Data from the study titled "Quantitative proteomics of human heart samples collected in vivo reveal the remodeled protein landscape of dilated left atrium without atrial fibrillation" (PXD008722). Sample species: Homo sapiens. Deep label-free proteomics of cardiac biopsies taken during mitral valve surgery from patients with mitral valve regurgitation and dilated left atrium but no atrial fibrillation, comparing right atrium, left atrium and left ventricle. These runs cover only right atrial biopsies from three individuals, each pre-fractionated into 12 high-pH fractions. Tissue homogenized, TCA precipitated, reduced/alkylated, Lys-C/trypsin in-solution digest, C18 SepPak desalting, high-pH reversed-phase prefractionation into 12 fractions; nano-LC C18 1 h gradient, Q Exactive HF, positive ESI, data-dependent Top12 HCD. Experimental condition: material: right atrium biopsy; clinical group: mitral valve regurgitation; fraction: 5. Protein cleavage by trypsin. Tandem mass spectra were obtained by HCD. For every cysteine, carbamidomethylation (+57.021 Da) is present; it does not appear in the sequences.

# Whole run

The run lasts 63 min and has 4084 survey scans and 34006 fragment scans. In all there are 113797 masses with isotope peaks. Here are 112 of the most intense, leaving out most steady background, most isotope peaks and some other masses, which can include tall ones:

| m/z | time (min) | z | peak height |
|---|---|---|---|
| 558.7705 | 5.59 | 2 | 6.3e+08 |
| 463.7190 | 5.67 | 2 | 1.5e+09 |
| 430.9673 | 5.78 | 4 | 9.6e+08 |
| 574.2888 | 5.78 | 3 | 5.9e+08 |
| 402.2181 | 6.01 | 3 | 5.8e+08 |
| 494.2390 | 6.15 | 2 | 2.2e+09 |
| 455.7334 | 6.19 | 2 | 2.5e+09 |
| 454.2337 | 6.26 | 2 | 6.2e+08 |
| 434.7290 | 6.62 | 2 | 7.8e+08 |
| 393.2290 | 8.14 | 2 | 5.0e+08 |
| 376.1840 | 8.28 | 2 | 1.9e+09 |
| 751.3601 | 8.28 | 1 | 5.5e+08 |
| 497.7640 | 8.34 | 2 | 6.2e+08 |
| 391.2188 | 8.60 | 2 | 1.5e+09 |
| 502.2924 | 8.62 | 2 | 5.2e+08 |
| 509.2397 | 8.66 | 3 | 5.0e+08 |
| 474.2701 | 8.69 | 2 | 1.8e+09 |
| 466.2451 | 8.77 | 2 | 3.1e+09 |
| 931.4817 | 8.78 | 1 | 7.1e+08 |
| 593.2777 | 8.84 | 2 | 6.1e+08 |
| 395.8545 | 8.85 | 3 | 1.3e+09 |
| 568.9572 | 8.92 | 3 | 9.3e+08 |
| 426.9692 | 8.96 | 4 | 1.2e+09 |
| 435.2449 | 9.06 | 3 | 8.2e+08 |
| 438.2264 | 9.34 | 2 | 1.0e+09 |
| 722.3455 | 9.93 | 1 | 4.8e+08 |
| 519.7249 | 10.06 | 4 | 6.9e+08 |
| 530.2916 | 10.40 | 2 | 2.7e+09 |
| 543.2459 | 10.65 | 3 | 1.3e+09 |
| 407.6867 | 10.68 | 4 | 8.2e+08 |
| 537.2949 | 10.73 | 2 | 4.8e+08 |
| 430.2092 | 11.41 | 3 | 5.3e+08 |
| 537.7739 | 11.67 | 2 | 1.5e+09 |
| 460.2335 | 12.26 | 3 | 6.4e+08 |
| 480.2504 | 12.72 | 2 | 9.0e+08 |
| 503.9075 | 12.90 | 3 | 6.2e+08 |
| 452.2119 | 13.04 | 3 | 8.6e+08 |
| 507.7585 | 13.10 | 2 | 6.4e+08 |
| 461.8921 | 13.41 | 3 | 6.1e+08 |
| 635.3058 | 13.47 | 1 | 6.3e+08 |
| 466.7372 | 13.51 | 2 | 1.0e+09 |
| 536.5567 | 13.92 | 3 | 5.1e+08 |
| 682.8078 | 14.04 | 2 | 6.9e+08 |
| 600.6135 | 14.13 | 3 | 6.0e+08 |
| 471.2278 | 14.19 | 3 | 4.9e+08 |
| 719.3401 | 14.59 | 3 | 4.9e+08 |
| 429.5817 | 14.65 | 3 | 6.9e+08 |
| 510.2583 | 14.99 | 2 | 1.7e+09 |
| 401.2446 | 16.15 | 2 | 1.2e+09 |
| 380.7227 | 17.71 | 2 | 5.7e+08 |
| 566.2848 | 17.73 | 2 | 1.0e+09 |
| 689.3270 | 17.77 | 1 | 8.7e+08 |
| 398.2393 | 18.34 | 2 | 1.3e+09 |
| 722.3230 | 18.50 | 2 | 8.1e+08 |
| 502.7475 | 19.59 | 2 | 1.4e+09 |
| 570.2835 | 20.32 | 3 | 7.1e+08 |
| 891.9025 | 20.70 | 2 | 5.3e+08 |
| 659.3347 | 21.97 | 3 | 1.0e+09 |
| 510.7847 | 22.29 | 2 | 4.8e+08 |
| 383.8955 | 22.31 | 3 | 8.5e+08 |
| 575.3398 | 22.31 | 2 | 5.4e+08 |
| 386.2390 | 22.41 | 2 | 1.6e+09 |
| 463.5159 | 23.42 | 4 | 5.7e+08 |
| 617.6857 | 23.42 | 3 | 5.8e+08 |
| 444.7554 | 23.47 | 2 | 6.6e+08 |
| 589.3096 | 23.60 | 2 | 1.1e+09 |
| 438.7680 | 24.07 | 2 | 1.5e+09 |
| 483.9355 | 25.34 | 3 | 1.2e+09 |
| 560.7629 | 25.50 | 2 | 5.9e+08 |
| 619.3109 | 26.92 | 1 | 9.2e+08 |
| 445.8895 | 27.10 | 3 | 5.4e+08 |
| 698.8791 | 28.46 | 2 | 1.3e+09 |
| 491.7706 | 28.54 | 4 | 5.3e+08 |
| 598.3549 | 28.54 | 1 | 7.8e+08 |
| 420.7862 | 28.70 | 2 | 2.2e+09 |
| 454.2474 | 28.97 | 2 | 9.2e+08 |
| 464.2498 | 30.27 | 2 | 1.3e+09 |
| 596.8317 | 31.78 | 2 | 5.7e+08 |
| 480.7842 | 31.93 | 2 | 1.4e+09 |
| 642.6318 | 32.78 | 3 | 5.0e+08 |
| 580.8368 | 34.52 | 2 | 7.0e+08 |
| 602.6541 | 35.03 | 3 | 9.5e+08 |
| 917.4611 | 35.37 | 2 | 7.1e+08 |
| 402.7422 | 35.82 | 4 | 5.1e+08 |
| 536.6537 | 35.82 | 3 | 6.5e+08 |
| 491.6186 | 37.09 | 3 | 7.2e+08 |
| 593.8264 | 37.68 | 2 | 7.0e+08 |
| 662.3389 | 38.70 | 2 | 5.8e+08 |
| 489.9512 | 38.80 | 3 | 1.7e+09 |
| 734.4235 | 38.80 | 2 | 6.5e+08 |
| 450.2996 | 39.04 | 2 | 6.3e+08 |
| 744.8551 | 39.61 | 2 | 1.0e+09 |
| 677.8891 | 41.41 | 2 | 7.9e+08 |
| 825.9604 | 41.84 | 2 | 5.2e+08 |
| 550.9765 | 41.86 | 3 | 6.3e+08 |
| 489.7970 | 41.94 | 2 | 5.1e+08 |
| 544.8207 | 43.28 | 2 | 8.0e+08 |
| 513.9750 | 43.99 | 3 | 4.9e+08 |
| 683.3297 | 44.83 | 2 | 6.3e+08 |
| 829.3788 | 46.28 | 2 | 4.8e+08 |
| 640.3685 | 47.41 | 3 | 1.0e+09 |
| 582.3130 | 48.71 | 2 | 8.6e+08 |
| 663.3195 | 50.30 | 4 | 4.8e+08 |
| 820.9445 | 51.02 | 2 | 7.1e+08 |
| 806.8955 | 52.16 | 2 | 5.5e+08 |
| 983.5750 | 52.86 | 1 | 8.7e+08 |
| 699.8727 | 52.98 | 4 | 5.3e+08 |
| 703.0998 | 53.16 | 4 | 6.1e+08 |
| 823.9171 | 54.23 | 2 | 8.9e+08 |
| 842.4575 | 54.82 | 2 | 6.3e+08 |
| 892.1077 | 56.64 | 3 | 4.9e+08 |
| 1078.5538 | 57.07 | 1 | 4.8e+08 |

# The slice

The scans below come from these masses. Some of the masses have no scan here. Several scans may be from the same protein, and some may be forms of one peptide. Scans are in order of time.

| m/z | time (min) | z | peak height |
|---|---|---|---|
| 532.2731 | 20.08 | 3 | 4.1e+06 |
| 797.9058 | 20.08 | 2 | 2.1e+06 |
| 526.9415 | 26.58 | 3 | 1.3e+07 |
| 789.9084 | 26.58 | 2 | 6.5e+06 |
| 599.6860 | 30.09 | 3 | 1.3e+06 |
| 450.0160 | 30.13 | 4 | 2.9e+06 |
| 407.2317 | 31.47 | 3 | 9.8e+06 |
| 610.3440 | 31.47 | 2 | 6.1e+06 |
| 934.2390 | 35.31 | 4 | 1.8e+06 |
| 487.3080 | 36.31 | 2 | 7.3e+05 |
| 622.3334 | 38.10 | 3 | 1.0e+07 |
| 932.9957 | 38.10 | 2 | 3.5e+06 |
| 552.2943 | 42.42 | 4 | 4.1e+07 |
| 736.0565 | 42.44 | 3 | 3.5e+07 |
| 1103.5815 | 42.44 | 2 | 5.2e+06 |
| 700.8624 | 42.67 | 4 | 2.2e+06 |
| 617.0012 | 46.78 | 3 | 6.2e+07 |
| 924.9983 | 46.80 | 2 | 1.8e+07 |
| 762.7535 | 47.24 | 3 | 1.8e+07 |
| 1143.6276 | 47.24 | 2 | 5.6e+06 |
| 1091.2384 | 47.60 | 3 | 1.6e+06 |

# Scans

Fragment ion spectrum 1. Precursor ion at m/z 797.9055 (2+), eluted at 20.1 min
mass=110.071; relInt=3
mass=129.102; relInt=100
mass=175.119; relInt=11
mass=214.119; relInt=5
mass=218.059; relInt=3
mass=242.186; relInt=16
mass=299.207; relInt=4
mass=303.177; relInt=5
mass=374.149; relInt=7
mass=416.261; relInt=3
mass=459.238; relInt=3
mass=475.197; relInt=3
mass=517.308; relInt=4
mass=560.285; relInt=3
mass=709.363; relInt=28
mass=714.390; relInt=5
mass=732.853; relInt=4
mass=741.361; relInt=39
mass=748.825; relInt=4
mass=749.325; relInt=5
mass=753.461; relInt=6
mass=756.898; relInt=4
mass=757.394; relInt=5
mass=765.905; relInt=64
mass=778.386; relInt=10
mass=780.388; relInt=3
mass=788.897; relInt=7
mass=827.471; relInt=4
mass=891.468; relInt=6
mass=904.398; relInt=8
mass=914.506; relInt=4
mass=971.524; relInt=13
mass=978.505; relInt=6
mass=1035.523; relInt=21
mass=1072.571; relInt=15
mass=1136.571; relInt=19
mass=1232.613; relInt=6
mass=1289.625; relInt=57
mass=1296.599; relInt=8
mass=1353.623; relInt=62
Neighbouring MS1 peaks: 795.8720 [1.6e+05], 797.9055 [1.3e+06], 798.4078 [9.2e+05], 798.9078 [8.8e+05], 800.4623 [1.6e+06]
Proposed peptides: {"IKGCTGSLNM[+15.9949]TLQR": 0.99}
From: Isoform 6 of PDZ and LIM domain protein 5 (PDLIM5, Q96HC4-6) (or a close relative)
Explained peaks:
175.12  y1
303.18  y2
416.26  y3
517.31  y4
778.39  y6
891.47  y7
978.51  y8
1035.52  y9
1136.57  y10
1296.60  y11
1353.62  y12
741.36  y13²⁺
242.19  b2
299.21  b3
459.24  b4
560.29  b5
714.39  y6-CH4SO
827.47  y7-CH4SO
914.51  y8-CH4SO
971.52  y9-CH4SO
1072.57  y10-CH4SO
1289.63  y12-CH4SO
709.36  y13-CH4SO²⁺
732.85  y13-NH3²⁺
765.91  precursor-CH4SO²⁺
788.90  precursor-H2O²⁺

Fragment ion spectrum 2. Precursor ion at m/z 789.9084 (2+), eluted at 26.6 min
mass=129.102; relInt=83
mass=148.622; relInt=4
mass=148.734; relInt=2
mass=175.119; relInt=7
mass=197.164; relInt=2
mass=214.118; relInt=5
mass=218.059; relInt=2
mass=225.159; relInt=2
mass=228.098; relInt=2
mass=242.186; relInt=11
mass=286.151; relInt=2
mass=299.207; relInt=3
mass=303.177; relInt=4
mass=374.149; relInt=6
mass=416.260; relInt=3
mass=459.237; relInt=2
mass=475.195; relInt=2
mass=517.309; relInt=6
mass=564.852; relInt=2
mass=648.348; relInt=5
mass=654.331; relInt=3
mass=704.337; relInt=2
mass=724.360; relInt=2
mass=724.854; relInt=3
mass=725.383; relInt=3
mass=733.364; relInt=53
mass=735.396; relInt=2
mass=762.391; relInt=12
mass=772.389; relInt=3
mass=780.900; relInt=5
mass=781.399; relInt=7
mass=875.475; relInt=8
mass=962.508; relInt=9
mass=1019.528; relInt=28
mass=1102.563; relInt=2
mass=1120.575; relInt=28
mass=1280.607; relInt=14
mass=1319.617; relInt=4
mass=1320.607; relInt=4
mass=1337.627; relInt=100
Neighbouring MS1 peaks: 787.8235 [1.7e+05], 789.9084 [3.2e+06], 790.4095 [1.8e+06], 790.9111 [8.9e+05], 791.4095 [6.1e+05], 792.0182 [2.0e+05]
Against scan 1, the neutral mass is about 15.99 Da lighter. Shared peaks include scan 1's b2, b3, b4, y1, y2, y3 and y4. Moved by the same mass: that scan's y6 to 762.39, y7 to 875.48, y8 to 962.51, y9 to 1019.53, y10 to 1120.58.
Proposed peptides: {"IKGCTGSLNMTLQR": 0.99}
From: Isoform 6 of PDZ and LIM domain protein 5 (PDLIM5, Q96HC4-6) (or a close relative)
Explained peaks:
175.12  y1
303.18  y2
416.26  y3
517.31  y4
648.35  y5
762.39  y6
875.48  y7
962.51  y8
1019.53  y9
1120.58  y10
1280.61  y11
1337.63  y12
733.36  y13²⁺
242.19  b2
299.21  b3
459.24  b4
704.34  b7
286.15  y2-NH3
1102.56  y10-H2O
1319.62  y12-H2O
1320.61  y12-NH3
724.36  y13-H2O²⁺
724.85  y13-NH3²⁺
225.16  b2-NH3
780.90  precursor-H2O²⁺
781.40  precursor-NH3²⁺
218.06  internal GC

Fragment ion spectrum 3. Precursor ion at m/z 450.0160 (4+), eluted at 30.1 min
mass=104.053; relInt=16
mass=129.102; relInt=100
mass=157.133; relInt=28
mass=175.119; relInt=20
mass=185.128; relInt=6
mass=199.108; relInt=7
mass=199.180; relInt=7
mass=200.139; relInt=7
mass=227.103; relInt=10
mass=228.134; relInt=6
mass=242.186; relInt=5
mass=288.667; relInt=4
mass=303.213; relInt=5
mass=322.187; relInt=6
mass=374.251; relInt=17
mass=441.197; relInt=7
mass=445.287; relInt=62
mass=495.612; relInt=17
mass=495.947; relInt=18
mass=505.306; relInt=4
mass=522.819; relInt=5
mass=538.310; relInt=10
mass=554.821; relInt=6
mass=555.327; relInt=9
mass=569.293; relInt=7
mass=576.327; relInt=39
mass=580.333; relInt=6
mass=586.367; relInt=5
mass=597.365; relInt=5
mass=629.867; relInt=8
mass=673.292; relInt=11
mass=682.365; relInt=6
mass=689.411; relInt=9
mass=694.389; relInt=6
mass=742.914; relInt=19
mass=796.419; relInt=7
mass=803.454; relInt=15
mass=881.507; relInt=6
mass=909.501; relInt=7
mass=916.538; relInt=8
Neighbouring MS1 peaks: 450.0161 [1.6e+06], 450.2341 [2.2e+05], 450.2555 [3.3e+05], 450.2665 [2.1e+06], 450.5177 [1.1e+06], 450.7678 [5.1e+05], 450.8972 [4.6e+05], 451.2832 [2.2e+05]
Proposed peptides: {"ALKPEVDKLNIMAAKR": 0.99}
From: Catenin alpha-1 (CTNNA1, P35221)
Explained peaks:
175.12  y1
303.21  y2
374.25  y3
445.29  y4
576.33  y5
288.67  y5²⁺
689.41  y6
803.45  y7
916.54  y8
522.82  y9²⁺
580.33  y10²⁺
629.87  y11²⁺
694.39  y12²⁺
742.91  y13²⁺
495.61  y13³⁺
538.31  y14³⁺
185.13  b2
881.51  b8
554.82  b10²⁺
157.13  a2
199.11  internal PE-CO
200.14  internal AK
227.10  internal PE
228.13  internal LN
242.19  internal LK
441.20  internal PEVD
569.29  internal PEVDK
104.05  immonium M
495.95  y13³⁺ M+1

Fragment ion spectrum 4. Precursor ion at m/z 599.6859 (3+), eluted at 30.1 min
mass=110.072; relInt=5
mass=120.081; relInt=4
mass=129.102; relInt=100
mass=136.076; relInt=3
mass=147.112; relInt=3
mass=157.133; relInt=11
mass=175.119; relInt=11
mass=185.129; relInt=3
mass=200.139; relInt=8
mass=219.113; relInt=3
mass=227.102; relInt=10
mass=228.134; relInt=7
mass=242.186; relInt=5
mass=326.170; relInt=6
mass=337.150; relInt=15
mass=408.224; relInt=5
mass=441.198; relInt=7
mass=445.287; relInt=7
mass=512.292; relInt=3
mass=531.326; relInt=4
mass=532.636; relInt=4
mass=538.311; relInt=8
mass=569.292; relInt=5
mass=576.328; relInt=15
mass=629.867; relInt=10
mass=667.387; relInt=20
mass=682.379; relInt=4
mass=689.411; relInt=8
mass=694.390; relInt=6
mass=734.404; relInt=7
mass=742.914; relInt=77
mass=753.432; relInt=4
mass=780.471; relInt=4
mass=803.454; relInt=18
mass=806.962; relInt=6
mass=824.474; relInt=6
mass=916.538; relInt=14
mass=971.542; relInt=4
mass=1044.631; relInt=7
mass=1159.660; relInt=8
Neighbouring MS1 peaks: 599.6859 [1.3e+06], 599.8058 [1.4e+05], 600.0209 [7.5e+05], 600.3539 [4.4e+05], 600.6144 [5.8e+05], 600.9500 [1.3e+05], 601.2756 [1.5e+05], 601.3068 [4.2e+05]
Same neutral mass as scan 3, in a different charge state and at about the same time. Shared peaks include scan 3's y5, y6, y7, y8, y11²⁺, y12²⁺, y13²⁺ and y14³⁺.
Proposed peptides: {"ALKPEVDKLNIMAAKR": 0.99}
From: Catenin alpha-1 (CTNNA1, P35221)
Explained peaks:
175.12  y1
445.29  y4
576.33  y5
689.41  y6
803.45  y7
916.54  y8
1044.63  y9
1159.66  y10
629.87  y11²⁺
694.39  y12²⁺
742.91  y13²⁺
806.96  y14²⁺
538.31  y14³⁺
185.13  b2
734.40  y13-NH3²⁺
157.13  a2
200.14  internal AK
227.10  internal PE
228.13  internal LN
242.19  internal LK
326.17  internal PEV
441.20  internal PEVD
569.29  internal PEVDK
682.38  internal PEVDKL

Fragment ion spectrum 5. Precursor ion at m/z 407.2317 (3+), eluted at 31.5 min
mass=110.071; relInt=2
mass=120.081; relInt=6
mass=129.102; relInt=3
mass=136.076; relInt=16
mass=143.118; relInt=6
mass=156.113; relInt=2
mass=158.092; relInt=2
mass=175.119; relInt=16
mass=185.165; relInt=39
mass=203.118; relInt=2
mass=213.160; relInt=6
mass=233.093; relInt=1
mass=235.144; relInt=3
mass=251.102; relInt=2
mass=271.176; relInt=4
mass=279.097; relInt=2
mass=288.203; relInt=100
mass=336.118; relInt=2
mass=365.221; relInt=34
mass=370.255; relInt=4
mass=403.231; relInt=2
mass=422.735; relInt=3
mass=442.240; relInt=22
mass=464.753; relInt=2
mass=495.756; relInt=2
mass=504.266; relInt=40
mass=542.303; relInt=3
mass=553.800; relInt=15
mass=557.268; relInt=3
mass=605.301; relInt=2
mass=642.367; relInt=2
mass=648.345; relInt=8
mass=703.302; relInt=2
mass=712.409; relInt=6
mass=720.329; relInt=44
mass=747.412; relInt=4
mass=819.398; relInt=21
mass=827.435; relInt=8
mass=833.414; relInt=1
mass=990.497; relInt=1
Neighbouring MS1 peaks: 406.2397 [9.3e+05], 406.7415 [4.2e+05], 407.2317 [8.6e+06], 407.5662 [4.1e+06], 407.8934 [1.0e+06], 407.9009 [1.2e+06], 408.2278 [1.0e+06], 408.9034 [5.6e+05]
Proposed peptides: {"LVYDGIRDIR": 0.99}
From: Catenin alpha-1 (CTNNA1, P35221)
Explained peaks:
175.12  y1
288.20  y2
403.23  y3
365.22  y6²⁺
422.74  y7²⁺
504.27  y8²⁺
553.80  y9²⁺
213.16  b2
158.09  y1-NH3
271.18  y2-NH3
542.30  y4-NH3
712.41  y6-NH3
827.44  y7-NH3
990.50  y8-NH3
495.76  y8-NH3²⁺
185.17  a2
251.10  internal YD-CO
279.10  internal YD
336.12  internal YDG
442.24  internal DGIR
136.08  immonium Y

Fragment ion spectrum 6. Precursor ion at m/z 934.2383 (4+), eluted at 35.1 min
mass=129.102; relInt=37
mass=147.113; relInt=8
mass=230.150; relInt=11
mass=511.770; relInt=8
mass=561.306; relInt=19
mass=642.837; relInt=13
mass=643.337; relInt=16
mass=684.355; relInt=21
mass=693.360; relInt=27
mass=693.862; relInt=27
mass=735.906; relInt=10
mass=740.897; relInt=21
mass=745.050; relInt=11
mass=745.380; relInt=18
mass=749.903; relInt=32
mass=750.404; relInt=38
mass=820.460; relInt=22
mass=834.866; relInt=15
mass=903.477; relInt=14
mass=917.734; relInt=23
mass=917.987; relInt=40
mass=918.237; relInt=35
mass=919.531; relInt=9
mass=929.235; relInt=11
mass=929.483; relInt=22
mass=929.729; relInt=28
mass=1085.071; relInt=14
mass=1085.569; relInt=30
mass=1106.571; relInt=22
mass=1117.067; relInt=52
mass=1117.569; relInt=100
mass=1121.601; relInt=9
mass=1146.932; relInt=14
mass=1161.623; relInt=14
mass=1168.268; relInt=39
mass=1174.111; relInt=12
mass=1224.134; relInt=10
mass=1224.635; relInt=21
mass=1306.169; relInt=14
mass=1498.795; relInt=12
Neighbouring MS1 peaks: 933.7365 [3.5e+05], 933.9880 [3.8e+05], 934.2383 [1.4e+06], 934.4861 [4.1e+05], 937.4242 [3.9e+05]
Proposed peptides: no reliable match

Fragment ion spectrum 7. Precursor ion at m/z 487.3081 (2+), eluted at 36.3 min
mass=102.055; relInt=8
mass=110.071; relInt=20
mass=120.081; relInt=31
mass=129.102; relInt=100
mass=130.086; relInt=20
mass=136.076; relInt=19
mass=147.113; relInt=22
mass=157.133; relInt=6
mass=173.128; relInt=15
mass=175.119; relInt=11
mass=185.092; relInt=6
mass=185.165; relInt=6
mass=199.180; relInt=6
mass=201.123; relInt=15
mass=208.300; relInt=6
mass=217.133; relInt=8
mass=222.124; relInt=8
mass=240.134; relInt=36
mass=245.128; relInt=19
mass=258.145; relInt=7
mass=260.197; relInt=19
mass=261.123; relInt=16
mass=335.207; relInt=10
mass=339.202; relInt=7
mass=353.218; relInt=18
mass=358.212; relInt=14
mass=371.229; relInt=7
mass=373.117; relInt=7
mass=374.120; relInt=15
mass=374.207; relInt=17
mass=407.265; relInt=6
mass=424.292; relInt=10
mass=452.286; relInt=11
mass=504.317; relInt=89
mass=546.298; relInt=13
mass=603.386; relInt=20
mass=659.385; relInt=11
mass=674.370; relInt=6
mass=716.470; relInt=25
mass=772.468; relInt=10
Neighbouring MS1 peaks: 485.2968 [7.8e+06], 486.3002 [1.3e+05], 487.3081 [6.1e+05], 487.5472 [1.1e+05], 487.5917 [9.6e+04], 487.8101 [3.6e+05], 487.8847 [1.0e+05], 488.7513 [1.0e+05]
Proposed peptides: {"EKLVPFLK": 0.99}
From: Eukaryotic peptide chain release factor GTP-binding subunit ERF3A (GSPT1, P15170) (or a close relative)
Explained peaks:
147.11  y1
260.20  y2
407.27  y3
504.32  y4
603.39  y5
716.47  y6
258.15  b2
371.23  b3
129.10  y1-H2O
130.09  y1-NH3
240.13  b2-H2O
353.22  b3-H2O
452.29  b4-H2O
102.06  a1
217.13  internal PF-CO
245.13  internal PF
358.21  internal PFL
120.08  immonium F

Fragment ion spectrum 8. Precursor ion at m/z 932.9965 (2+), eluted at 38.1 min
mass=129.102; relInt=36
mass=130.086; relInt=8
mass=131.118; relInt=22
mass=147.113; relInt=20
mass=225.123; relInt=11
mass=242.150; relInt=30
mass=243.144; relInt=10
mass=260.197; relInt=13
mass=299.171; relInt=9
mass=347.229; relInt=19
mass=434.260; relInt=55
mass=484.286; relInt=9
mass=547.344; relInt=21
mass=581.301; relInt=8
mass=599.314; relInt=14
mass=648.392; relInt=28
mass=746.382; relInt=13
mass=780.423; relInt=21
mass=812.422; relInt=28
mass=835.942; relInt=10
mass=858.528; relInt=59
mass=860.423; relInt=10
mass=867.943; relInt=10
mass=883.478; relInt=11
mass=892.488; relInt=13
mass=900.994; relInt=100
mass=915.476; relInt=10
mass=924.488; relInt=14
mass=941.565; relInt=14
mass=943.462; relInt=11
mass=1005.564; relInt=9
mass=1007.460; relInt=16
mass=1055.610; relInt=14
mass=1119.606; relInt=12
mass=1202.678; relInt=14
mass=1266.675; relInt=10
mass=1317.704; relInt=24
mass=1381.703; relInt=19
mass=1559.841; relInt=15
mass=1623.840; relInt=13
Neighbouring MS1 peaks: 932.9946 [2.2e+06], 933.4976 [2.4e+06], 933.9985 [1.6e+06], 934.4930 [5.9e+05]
Proposed peptides: {"LQGGKDFNM[+15.9949]PLTISSLK": 0.99}
From: Isoform 6 of PDZ and LIM domain protein 5 (PDLIM5, Q96HC4-6) (or a close relative)
Explained peaks:
147.11  y1
260.20  y2
347.23  y3
434.26  y4
547.34  y5
648.39  y6
858.53  y8
1005.56  y9
1119.61  y10
1266.68  y11
1381.70  y12
1623.84  y15
812.42  y15²⁺
242.15  b2
299.17  b3
484.29  b5
599.31  b6
746.38  b7
860.42  b8
1007.46  b9
129.10  y1-H2O
130.09  y1-NH3
941.57  y9-CH4SO
1055.61  y10-CH4SO
1202.68  y11-CH4SO
1317.70  y12-CH4SO
1559.84  y15-CH4SO
780.42  y15-CH4SO²⁺
867.94  y16-NH3²⁺
225.12  b2-NH3
581.30  b6-H2O
943.46  b9-CH4SO
900.99  precursor-CH4SO²⁺
924.49  precursor-NH3²⁺
243.14  internal GGK

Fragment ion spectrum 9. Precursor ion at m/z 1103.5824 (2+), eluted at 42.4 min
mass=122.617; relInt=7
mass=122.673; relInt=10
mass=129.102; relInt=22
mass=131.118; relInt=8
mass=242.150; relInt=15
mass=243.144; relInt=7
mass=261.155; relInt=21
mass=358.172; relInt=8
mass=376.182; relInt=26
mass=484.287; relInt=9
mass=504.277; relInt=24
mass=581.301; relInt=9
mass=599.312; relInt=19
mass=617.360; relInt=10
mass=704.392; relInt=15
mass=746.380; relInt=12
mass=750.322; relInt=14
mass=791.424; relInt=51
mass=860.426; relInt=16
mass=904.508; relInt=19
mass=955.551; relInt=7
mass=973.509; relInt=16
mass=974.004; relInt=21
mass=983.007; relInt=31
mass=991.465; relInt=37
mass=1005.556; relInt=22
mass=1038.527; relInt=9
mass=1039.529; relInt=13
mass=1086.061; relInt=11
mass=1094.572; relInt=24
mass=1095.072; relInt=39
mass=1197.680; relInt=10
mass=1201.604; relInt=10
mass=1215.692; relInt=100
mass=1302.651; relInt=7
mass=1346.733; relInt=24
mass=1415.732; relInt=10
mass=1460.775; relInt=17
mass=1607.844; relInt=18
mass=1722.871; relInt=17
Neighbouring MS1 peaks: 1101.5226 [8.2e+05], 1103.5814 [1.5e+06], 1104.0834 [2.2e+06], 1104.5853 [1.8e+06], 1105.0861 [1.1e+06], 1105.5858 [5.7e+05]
Relative to scan 8, this peptide measures about 341.17 Da heavier. The peaks in common include that scan's b2, b5, b6, b7 and b8. Moved by the same mass, divided by the ion's charge: scan 8's y9 to 1346.73 (y13 here), y10 to 1460.78 (y14 here), y11 to 1607.84 (y15 here), y12 to 1722.87 (y16 here), y15²⁺ to 983.01 (y19²⁺ here).
Proposed peptides: {"LQGGKDFNMPLTISSLKDGGK": 0.99}
From: Isoform 6 of PDZ and LIM domain protein 5 (PDLIM5, Q96HC4-6) (or a close relative)
Explained peaks:
261.16  y3
376.18  y4
504.28  y5
617.36  y6
704.39  y7
791.42  y8
904.51  y9
1005.56  y10
1215.69  y12
1346.73  y13
1460.78  y14
1607.84  y15
1722.87  y16
983.01  y19²⁺
242.15  b2
484.29  b5
599.31  b6
746.38  b7
860.43  b8
991.47  b9
1201.60  b11
1302.65  b12
1415.73  b13
973.51  b18²⁺
129.10  y1-H2O
243.14  y3-H2O
358.17  y4-H2O
1197.68  y12-H2O
974.00  y19-H2O²⁺
1038.53  y20-NH3²⁺
581.30  b6-H2O
1094.57  precursor-H2O²⁺
1095.07  precursor-NH3²⁺

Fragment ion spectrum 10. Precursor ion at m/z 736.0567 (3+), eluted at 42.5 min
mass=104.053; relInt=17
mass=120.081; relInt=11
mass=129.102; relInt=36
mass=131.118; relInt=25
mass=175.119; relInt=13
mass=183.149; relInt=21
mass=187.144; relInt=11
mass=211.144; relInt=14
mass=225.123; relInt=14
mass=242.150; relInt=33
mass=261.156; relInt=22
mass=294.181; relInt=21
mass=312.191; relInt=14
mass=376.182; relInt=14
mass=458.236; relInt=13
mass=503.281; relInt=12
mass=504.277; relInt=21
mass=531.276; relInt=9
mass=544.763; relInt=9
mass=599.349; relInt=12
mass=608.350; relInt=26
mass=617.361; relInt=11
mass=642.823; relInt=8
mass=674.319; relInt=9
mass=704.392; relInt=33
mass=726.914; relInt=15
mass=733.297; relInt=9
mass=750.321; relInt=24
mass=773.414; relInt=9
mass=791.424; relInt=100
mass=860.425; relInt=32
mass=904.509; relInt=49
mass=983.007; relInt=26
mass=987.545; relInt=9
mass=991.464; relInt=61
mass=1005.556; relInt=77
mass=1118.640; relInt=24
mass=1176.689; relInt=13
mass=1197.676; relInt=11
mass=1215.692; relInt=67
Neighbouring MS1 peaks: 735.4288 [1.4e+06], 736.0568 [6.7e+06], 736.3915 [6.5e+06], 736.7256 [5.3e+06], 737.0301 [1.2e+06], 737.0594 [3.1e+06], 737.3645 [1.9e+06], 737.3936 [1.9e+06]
Same neutral mass as scan 9, in a different charge state and at about the same time. The peaks in common include that scan's y5, y6, y7, y8, y9, y10, y12 and y19²⁺.
Proposed peptides: {"LQGGKDFNMPLTISSLKDGGK": 0.99}
From: Isoform 6 of PDZ and LIM domain protein 5 (PDLIM5, Q96HC4-6) (or a close relative)
Explained peaks:
261.16  y3
376.18  y4
504.28  y5
617.36  y6
704.39  y7
791.42  y8
904.51  y9
1005.56  y10
503.28  y10²⁺
1118.64  y11
1215.69  y12
608.35  y12²⁺
983.01  y19²⁺
242.15  b2
860.43  b8
991.46  b9
544.76  b10²⁺
129.10  y1-H2O
599.35  y6-H2O
773.41  y8-H2O
987.55  y10-H2O
1197.68  y12-H2O
225.12  b2-NH3
642.82  b12-H2O²⁺
183.15  internal PL-CO
211.14  internal PL
294.18  internal PLT-H2O
312.19  internal PLT
104.05  immonium M
120.08  immonium F

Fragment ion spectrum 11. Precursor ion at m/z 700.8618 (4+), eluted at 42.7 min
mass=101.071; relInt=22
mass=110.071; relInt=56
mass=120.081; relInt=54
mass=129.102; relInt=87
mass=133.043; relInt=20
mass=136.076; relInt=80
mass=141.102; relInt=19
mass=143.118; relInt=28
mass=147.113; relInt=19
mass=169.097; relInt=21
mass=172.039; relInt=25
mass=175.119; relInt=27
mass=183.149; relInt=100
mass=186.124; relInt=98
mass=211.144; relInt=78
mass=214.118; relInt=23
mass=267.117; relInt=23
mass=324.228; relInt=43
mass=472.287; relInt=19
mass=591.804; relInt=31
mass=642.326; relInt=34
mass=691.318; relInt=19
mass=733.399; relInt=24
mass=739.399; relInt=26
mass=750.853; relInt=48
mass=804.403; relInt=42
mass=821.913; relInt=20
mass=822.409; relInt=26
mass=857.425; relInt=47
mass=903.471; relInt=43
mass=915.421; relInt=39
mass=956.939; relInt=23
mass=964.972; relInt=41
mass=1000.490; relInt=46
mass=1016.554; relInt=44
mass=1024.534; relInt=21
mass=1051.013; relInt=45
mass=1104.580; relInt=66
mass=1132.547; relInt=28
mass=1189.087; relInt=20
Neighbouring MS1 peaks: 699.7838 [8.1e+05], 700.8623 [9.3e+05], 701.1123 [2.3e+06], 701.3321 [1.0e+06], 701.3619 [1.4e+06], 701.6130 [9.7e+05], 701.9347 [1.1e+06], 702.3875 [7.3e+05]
Proposed peptides: {"NVPILYTASQACLQHPDVAAYKANR": 0.90}
From: Catenin alpha-1 (CTNNA1, P35221)
Explained peaks:
175.12  y1
1104.58  y10
821.91  y14²⁺
857.43  y15²⁺
964.97  y17²⁺
1000.49  y18²⁺
1051.01  y19²⁺
1132.55  y20²⁺
1189.09  y21²⁺
214.12  b2
186.12  a2
324.23  internal PIL
101.07  immonium Q
110.07  immonium H
133.04  immonium C(cam)
136.08  immonium Y
822.41  y14²⁺ M+1

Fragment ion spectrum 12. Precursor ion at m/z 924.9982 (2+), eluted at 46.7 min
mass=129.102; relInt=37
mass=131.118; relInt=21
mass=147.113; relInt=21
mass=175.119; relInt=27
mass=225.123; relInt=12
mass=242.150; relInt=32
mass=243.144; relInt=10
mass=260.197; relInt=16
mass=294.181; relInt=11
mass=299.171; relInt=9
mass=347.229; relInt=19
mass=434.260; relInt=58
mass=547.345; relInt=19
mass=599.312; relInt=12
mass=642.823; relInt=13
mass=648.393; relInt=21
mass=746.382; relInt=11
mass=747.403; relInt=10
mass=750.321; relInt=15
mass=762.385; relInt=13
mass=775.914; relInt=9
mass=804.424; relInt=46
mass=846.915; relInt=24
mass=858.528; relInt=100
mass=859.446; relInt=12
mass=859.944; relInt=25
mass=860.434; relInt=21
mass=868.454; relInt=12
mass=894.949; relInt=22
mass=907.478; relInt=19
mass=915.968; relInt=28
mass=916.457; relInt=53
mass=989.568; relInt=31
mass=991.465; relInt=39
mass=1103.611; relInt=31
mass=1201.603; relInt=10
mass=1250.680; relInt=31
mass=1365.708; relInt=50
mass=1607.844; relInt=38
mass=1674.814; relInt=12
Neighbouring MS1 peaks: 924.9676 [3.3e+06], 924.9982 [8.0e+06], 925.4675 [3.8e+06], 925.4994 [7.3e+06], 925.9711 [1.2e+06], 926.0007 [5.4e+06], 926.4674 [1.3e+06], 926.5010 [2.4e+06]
Compared with scan 8, the neutral mass is about 16.00 Da lighter. The peaks in common include that scan's b7, y1, y2, y3, y4, y5, y6 and y8. Shifted by that mass: scan 8's b9 to 991.47, y9 to 989.57, y10 to 1103.61, y11 to 1250.68, y12 to 1365.71.
Proposed peptides: {"LQGGKDFNMPLTISSLK": 0.99}
From: Isoform 6 of PDZ and LIM domain protein 5 (PDLIM5, Q96HC4-6) (or a close relative)
Explained peaks:
147.11  y1
260.20  y2
347.23  y3
434.26  y4
547.35  y5
648.39  y6
858.53  y8
989.57  y9
1103.61  y10
1250.68  y11
1365.71  y12
747.40  y13²⁺
775.91  y14²⁺
1607.84  y15
804.42  y15²⁺
868.45  y16²⁺
242.15  b2
299.17  b3
599.31  b6
746.38  b7
991.47  b9
1201.60  b11
129.10  y1-H2O
859.45  y16-H2O²⁺
859.94  y16-NH3²⁺
225.12  b2-NH3
642.82  b12-H2O²⁺
243.14  internal GGK

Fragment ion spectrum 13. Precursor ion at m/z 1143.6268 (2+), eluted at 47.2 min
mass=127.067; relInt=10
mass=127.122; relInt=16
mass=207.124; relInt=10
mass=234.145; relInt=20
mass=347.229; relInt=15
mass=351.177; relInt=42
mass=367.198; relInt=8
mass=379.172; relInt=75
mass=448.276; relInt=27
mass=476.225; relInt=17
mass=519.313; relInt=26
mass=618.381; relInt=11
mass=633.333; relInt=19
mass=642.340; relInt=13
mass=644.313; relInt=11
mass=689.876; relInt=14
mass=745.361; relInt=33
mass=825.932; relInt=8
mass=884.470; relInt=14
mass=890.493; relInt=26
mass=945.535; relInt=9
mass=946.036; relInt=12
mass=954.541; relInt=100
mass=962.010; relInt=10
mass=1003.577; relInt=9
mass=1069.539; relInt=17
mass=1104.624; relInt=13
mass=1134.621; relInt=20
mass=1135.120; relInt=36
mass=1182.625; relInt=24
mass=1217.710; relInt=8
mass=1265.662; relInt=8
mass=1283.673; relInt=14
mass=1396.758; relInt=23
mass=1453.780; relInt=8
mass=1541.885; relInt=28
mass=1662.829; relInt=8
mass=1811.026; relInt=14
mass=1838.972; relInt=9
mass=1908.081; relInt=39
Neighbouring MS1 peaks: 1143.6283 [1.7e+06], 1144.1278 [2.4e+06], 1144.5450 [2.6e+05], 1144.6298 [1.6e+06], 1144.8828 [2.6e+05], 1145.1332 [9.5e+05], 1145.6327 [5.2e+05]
Proposed peptides: {"SGPHPPATPQVLTIGSQVATLSK": 0.99}
From: Isoform 6 of PDZ and LIM domain protein 5 (PDLIM5, Q96HC4-6)
Explained peaks:
234.15  y2
347.23  y3
448.28  y4
519.31  y5
618.38  y6
890.49  y9
1003.58  y10
1104.62  y11
1217.71  y12
1541.89  y15
1811.03  y18
1908.08  y19
954.54  y19²⁺
379.17  b4
476.23  b5
644.31  b7
745.36  b8
1069.54  b11
1182.63  b12
1283.67  b13
642.34  b13²⁺
1396.76  b14
1453.78  b15
884.47  b18²⁺
1838.97  b19
945.54  y19-H2O²⁺
946.04  y19-NH3²⁺
1265.66  b13-H2O
633.33  b13-H2O²⁺
689.88  b14-H2O²⁺
825.93  b17-H2O²⁺
351.18  a4
1134.62  precursor-H2O²⁺
1135.12  precursor-NH3²⁺
367.20  internal PPAT

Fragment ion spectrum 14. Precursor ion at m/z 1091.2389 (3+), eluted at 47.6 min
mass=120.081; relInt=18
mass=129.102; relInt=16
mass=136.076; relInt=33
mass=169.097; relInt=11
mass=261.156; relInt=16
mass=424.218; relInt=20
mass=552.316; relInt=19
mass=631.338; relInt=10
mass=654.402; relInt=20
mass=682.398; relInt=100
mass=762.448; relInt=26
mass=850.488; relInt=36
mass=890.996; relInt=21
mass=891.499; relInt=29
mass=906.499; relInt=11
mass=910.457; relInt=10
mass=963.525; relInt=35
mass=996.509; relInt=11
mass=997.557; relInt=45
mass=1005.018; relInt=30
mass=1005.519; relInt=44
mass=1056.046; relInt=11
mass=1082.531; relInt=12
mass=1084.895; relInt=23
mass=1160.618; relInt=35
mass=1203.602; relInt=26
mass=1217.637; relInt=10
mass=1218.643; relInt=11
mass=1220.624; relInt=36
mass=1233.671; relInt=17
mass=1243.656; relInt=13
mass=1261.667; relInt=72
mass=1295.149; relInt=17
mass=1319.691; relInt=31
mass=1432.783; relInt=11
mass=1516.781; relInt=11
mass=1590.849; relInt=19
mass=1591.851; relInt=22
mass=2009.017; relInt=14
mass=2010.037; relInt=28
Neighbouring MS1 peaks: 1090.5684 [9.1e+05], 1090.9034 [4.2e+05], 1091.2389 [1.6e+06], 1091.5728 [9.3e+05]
Proposed peptides: {"IRAGGAGVPAFYTPTGYGTLVQEGGSPIKYNK via the M+2 peak": 0.99}
From: Succinyl-CoA:3-ketoacid coenzyme A transferase 1, mitochondrial (OXCT1, P55809)
Explained peaks:
261.16  y2
424.22  y3
552.32  y4
762.45  y6
906.50  y8
963.53  y9
1220.62  y11
1319.69  y12
1432.78  y13
1590.85  y15
2009.02  y19
1005.02  y19²⁺
682.40  b8
850.49  b10
997.56  b11
1160.62  b12
1261.67  b13
631.34  b13²⁺
1516.78  b16
129.10  y1-H2O
1203.60  y11-NH3
996.51  y19-NH3²⁺
1243.66  b13-H2O
910.46  b19-H2O²⁺
654.40  a8
1233.67  a13
1084.90  precursor-NH3³⁺
169.10  internal PA
120.08  immonium F
136.08  immonium Y
1005.52  y19²⁺ M+1
1591.85  y15 M+1
2010.04  y19 M+1

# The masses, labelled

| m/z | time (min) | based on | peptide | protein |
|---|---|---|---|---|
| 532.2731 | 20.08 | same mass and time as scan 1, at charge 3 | IKGCTGSLNM[+15.9949]TLQR | PDLIM5 (or a close relative) |
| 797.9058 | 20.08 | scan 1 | IKGCTGSLNM[+15.9949]TLQR | PDLIM5 (or a close relative) |
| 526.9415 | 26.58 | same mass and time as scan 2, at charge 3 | IKGCTGSLNMTLQR | PDLIM5 (or a close relative) |
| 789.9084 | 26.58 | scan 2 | IKGCTGSLNMTLQR | PDLIM5 (or a close relative) |
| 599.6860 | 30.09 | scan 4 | ALKPEVDKLNIMAAKR | CTNNA1 |
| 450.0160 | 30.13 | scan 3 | ALKPEVDKLNIMAAKR | CTNNA1 |
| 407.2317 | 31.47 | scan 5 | LVYDGIRDIR | CTNNA1 |
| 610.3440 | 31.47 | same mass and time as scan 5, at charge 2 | LVYDGIRDIR | CTNNA1 |
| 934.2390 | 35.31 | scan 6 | unlabelled | - |
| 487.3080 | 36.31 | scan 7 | EKLVPFLK | GSPT1 (or a close relative) |
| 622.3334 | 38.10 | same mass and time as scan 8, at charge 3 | LQGGKDFNM[+15.9949]PLTISSLK | PDLIM5 (or a close relative) |
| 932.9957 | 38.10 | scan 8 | LQGGKDFNM[+15.9949]PLTISSLK | PDLIM5 (or a close relative) |
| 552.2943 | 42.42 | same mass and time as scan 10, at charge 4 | LQGGKDFNMPLTISSLKDGGK | PDLIM5 (or a close relative) |
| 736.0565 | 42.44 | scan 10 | LQGGKDFNMPLTISSLKDGGK | PDLIM5 (or a close relative) |
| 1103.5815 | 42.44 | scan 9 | LQGGKDFNMPLTISSLKDGGK | PDLIM5 (or a close relative) |
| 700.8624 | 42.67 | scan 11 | NVPILYTASQACLQHPDVAAYKANR | CTNNA1 |
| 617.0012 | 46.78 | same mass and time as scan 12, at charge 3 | LQGGKDFNMPLTISSLK | PDLIM5 (or a close relative) |
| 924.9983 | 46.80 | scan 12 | LQGGKDFNMPLTISSLK | PDLIM5 (or a close relative) |
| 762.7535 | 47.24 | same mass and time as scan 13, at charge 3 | SGPHPPATPQVLTIGSQVATLSK | PDLIM5 |
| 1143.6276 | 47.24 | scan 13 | SGPHPPATPQVLTIGSQVATLSK | PDLIM5 |
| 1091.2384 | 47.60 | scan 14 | IRAGGAGVPAFYTPTGYGTLVQEGGSPIKYNK via the M+2 peak | OXCT1 |

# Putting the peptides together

- Scans 1, 2, 8, 9, 10, 12 and 13: 4 peptides of Isoform 6 of PDZ and LIM domain protein 5 (PDLIM5, Q96HC4-6). These scans cover residues 18-38, 70-83 and 215-237 of its 625 residues. 3 of the peptides could also come from a close relative.
- Scans 3, 4, 5 and 11: 3 peptides of Catenin alpha-1 (CTNNA1, P35221). These scans cover residues 179-194, 217-241 and 617-626 of its 906 residues.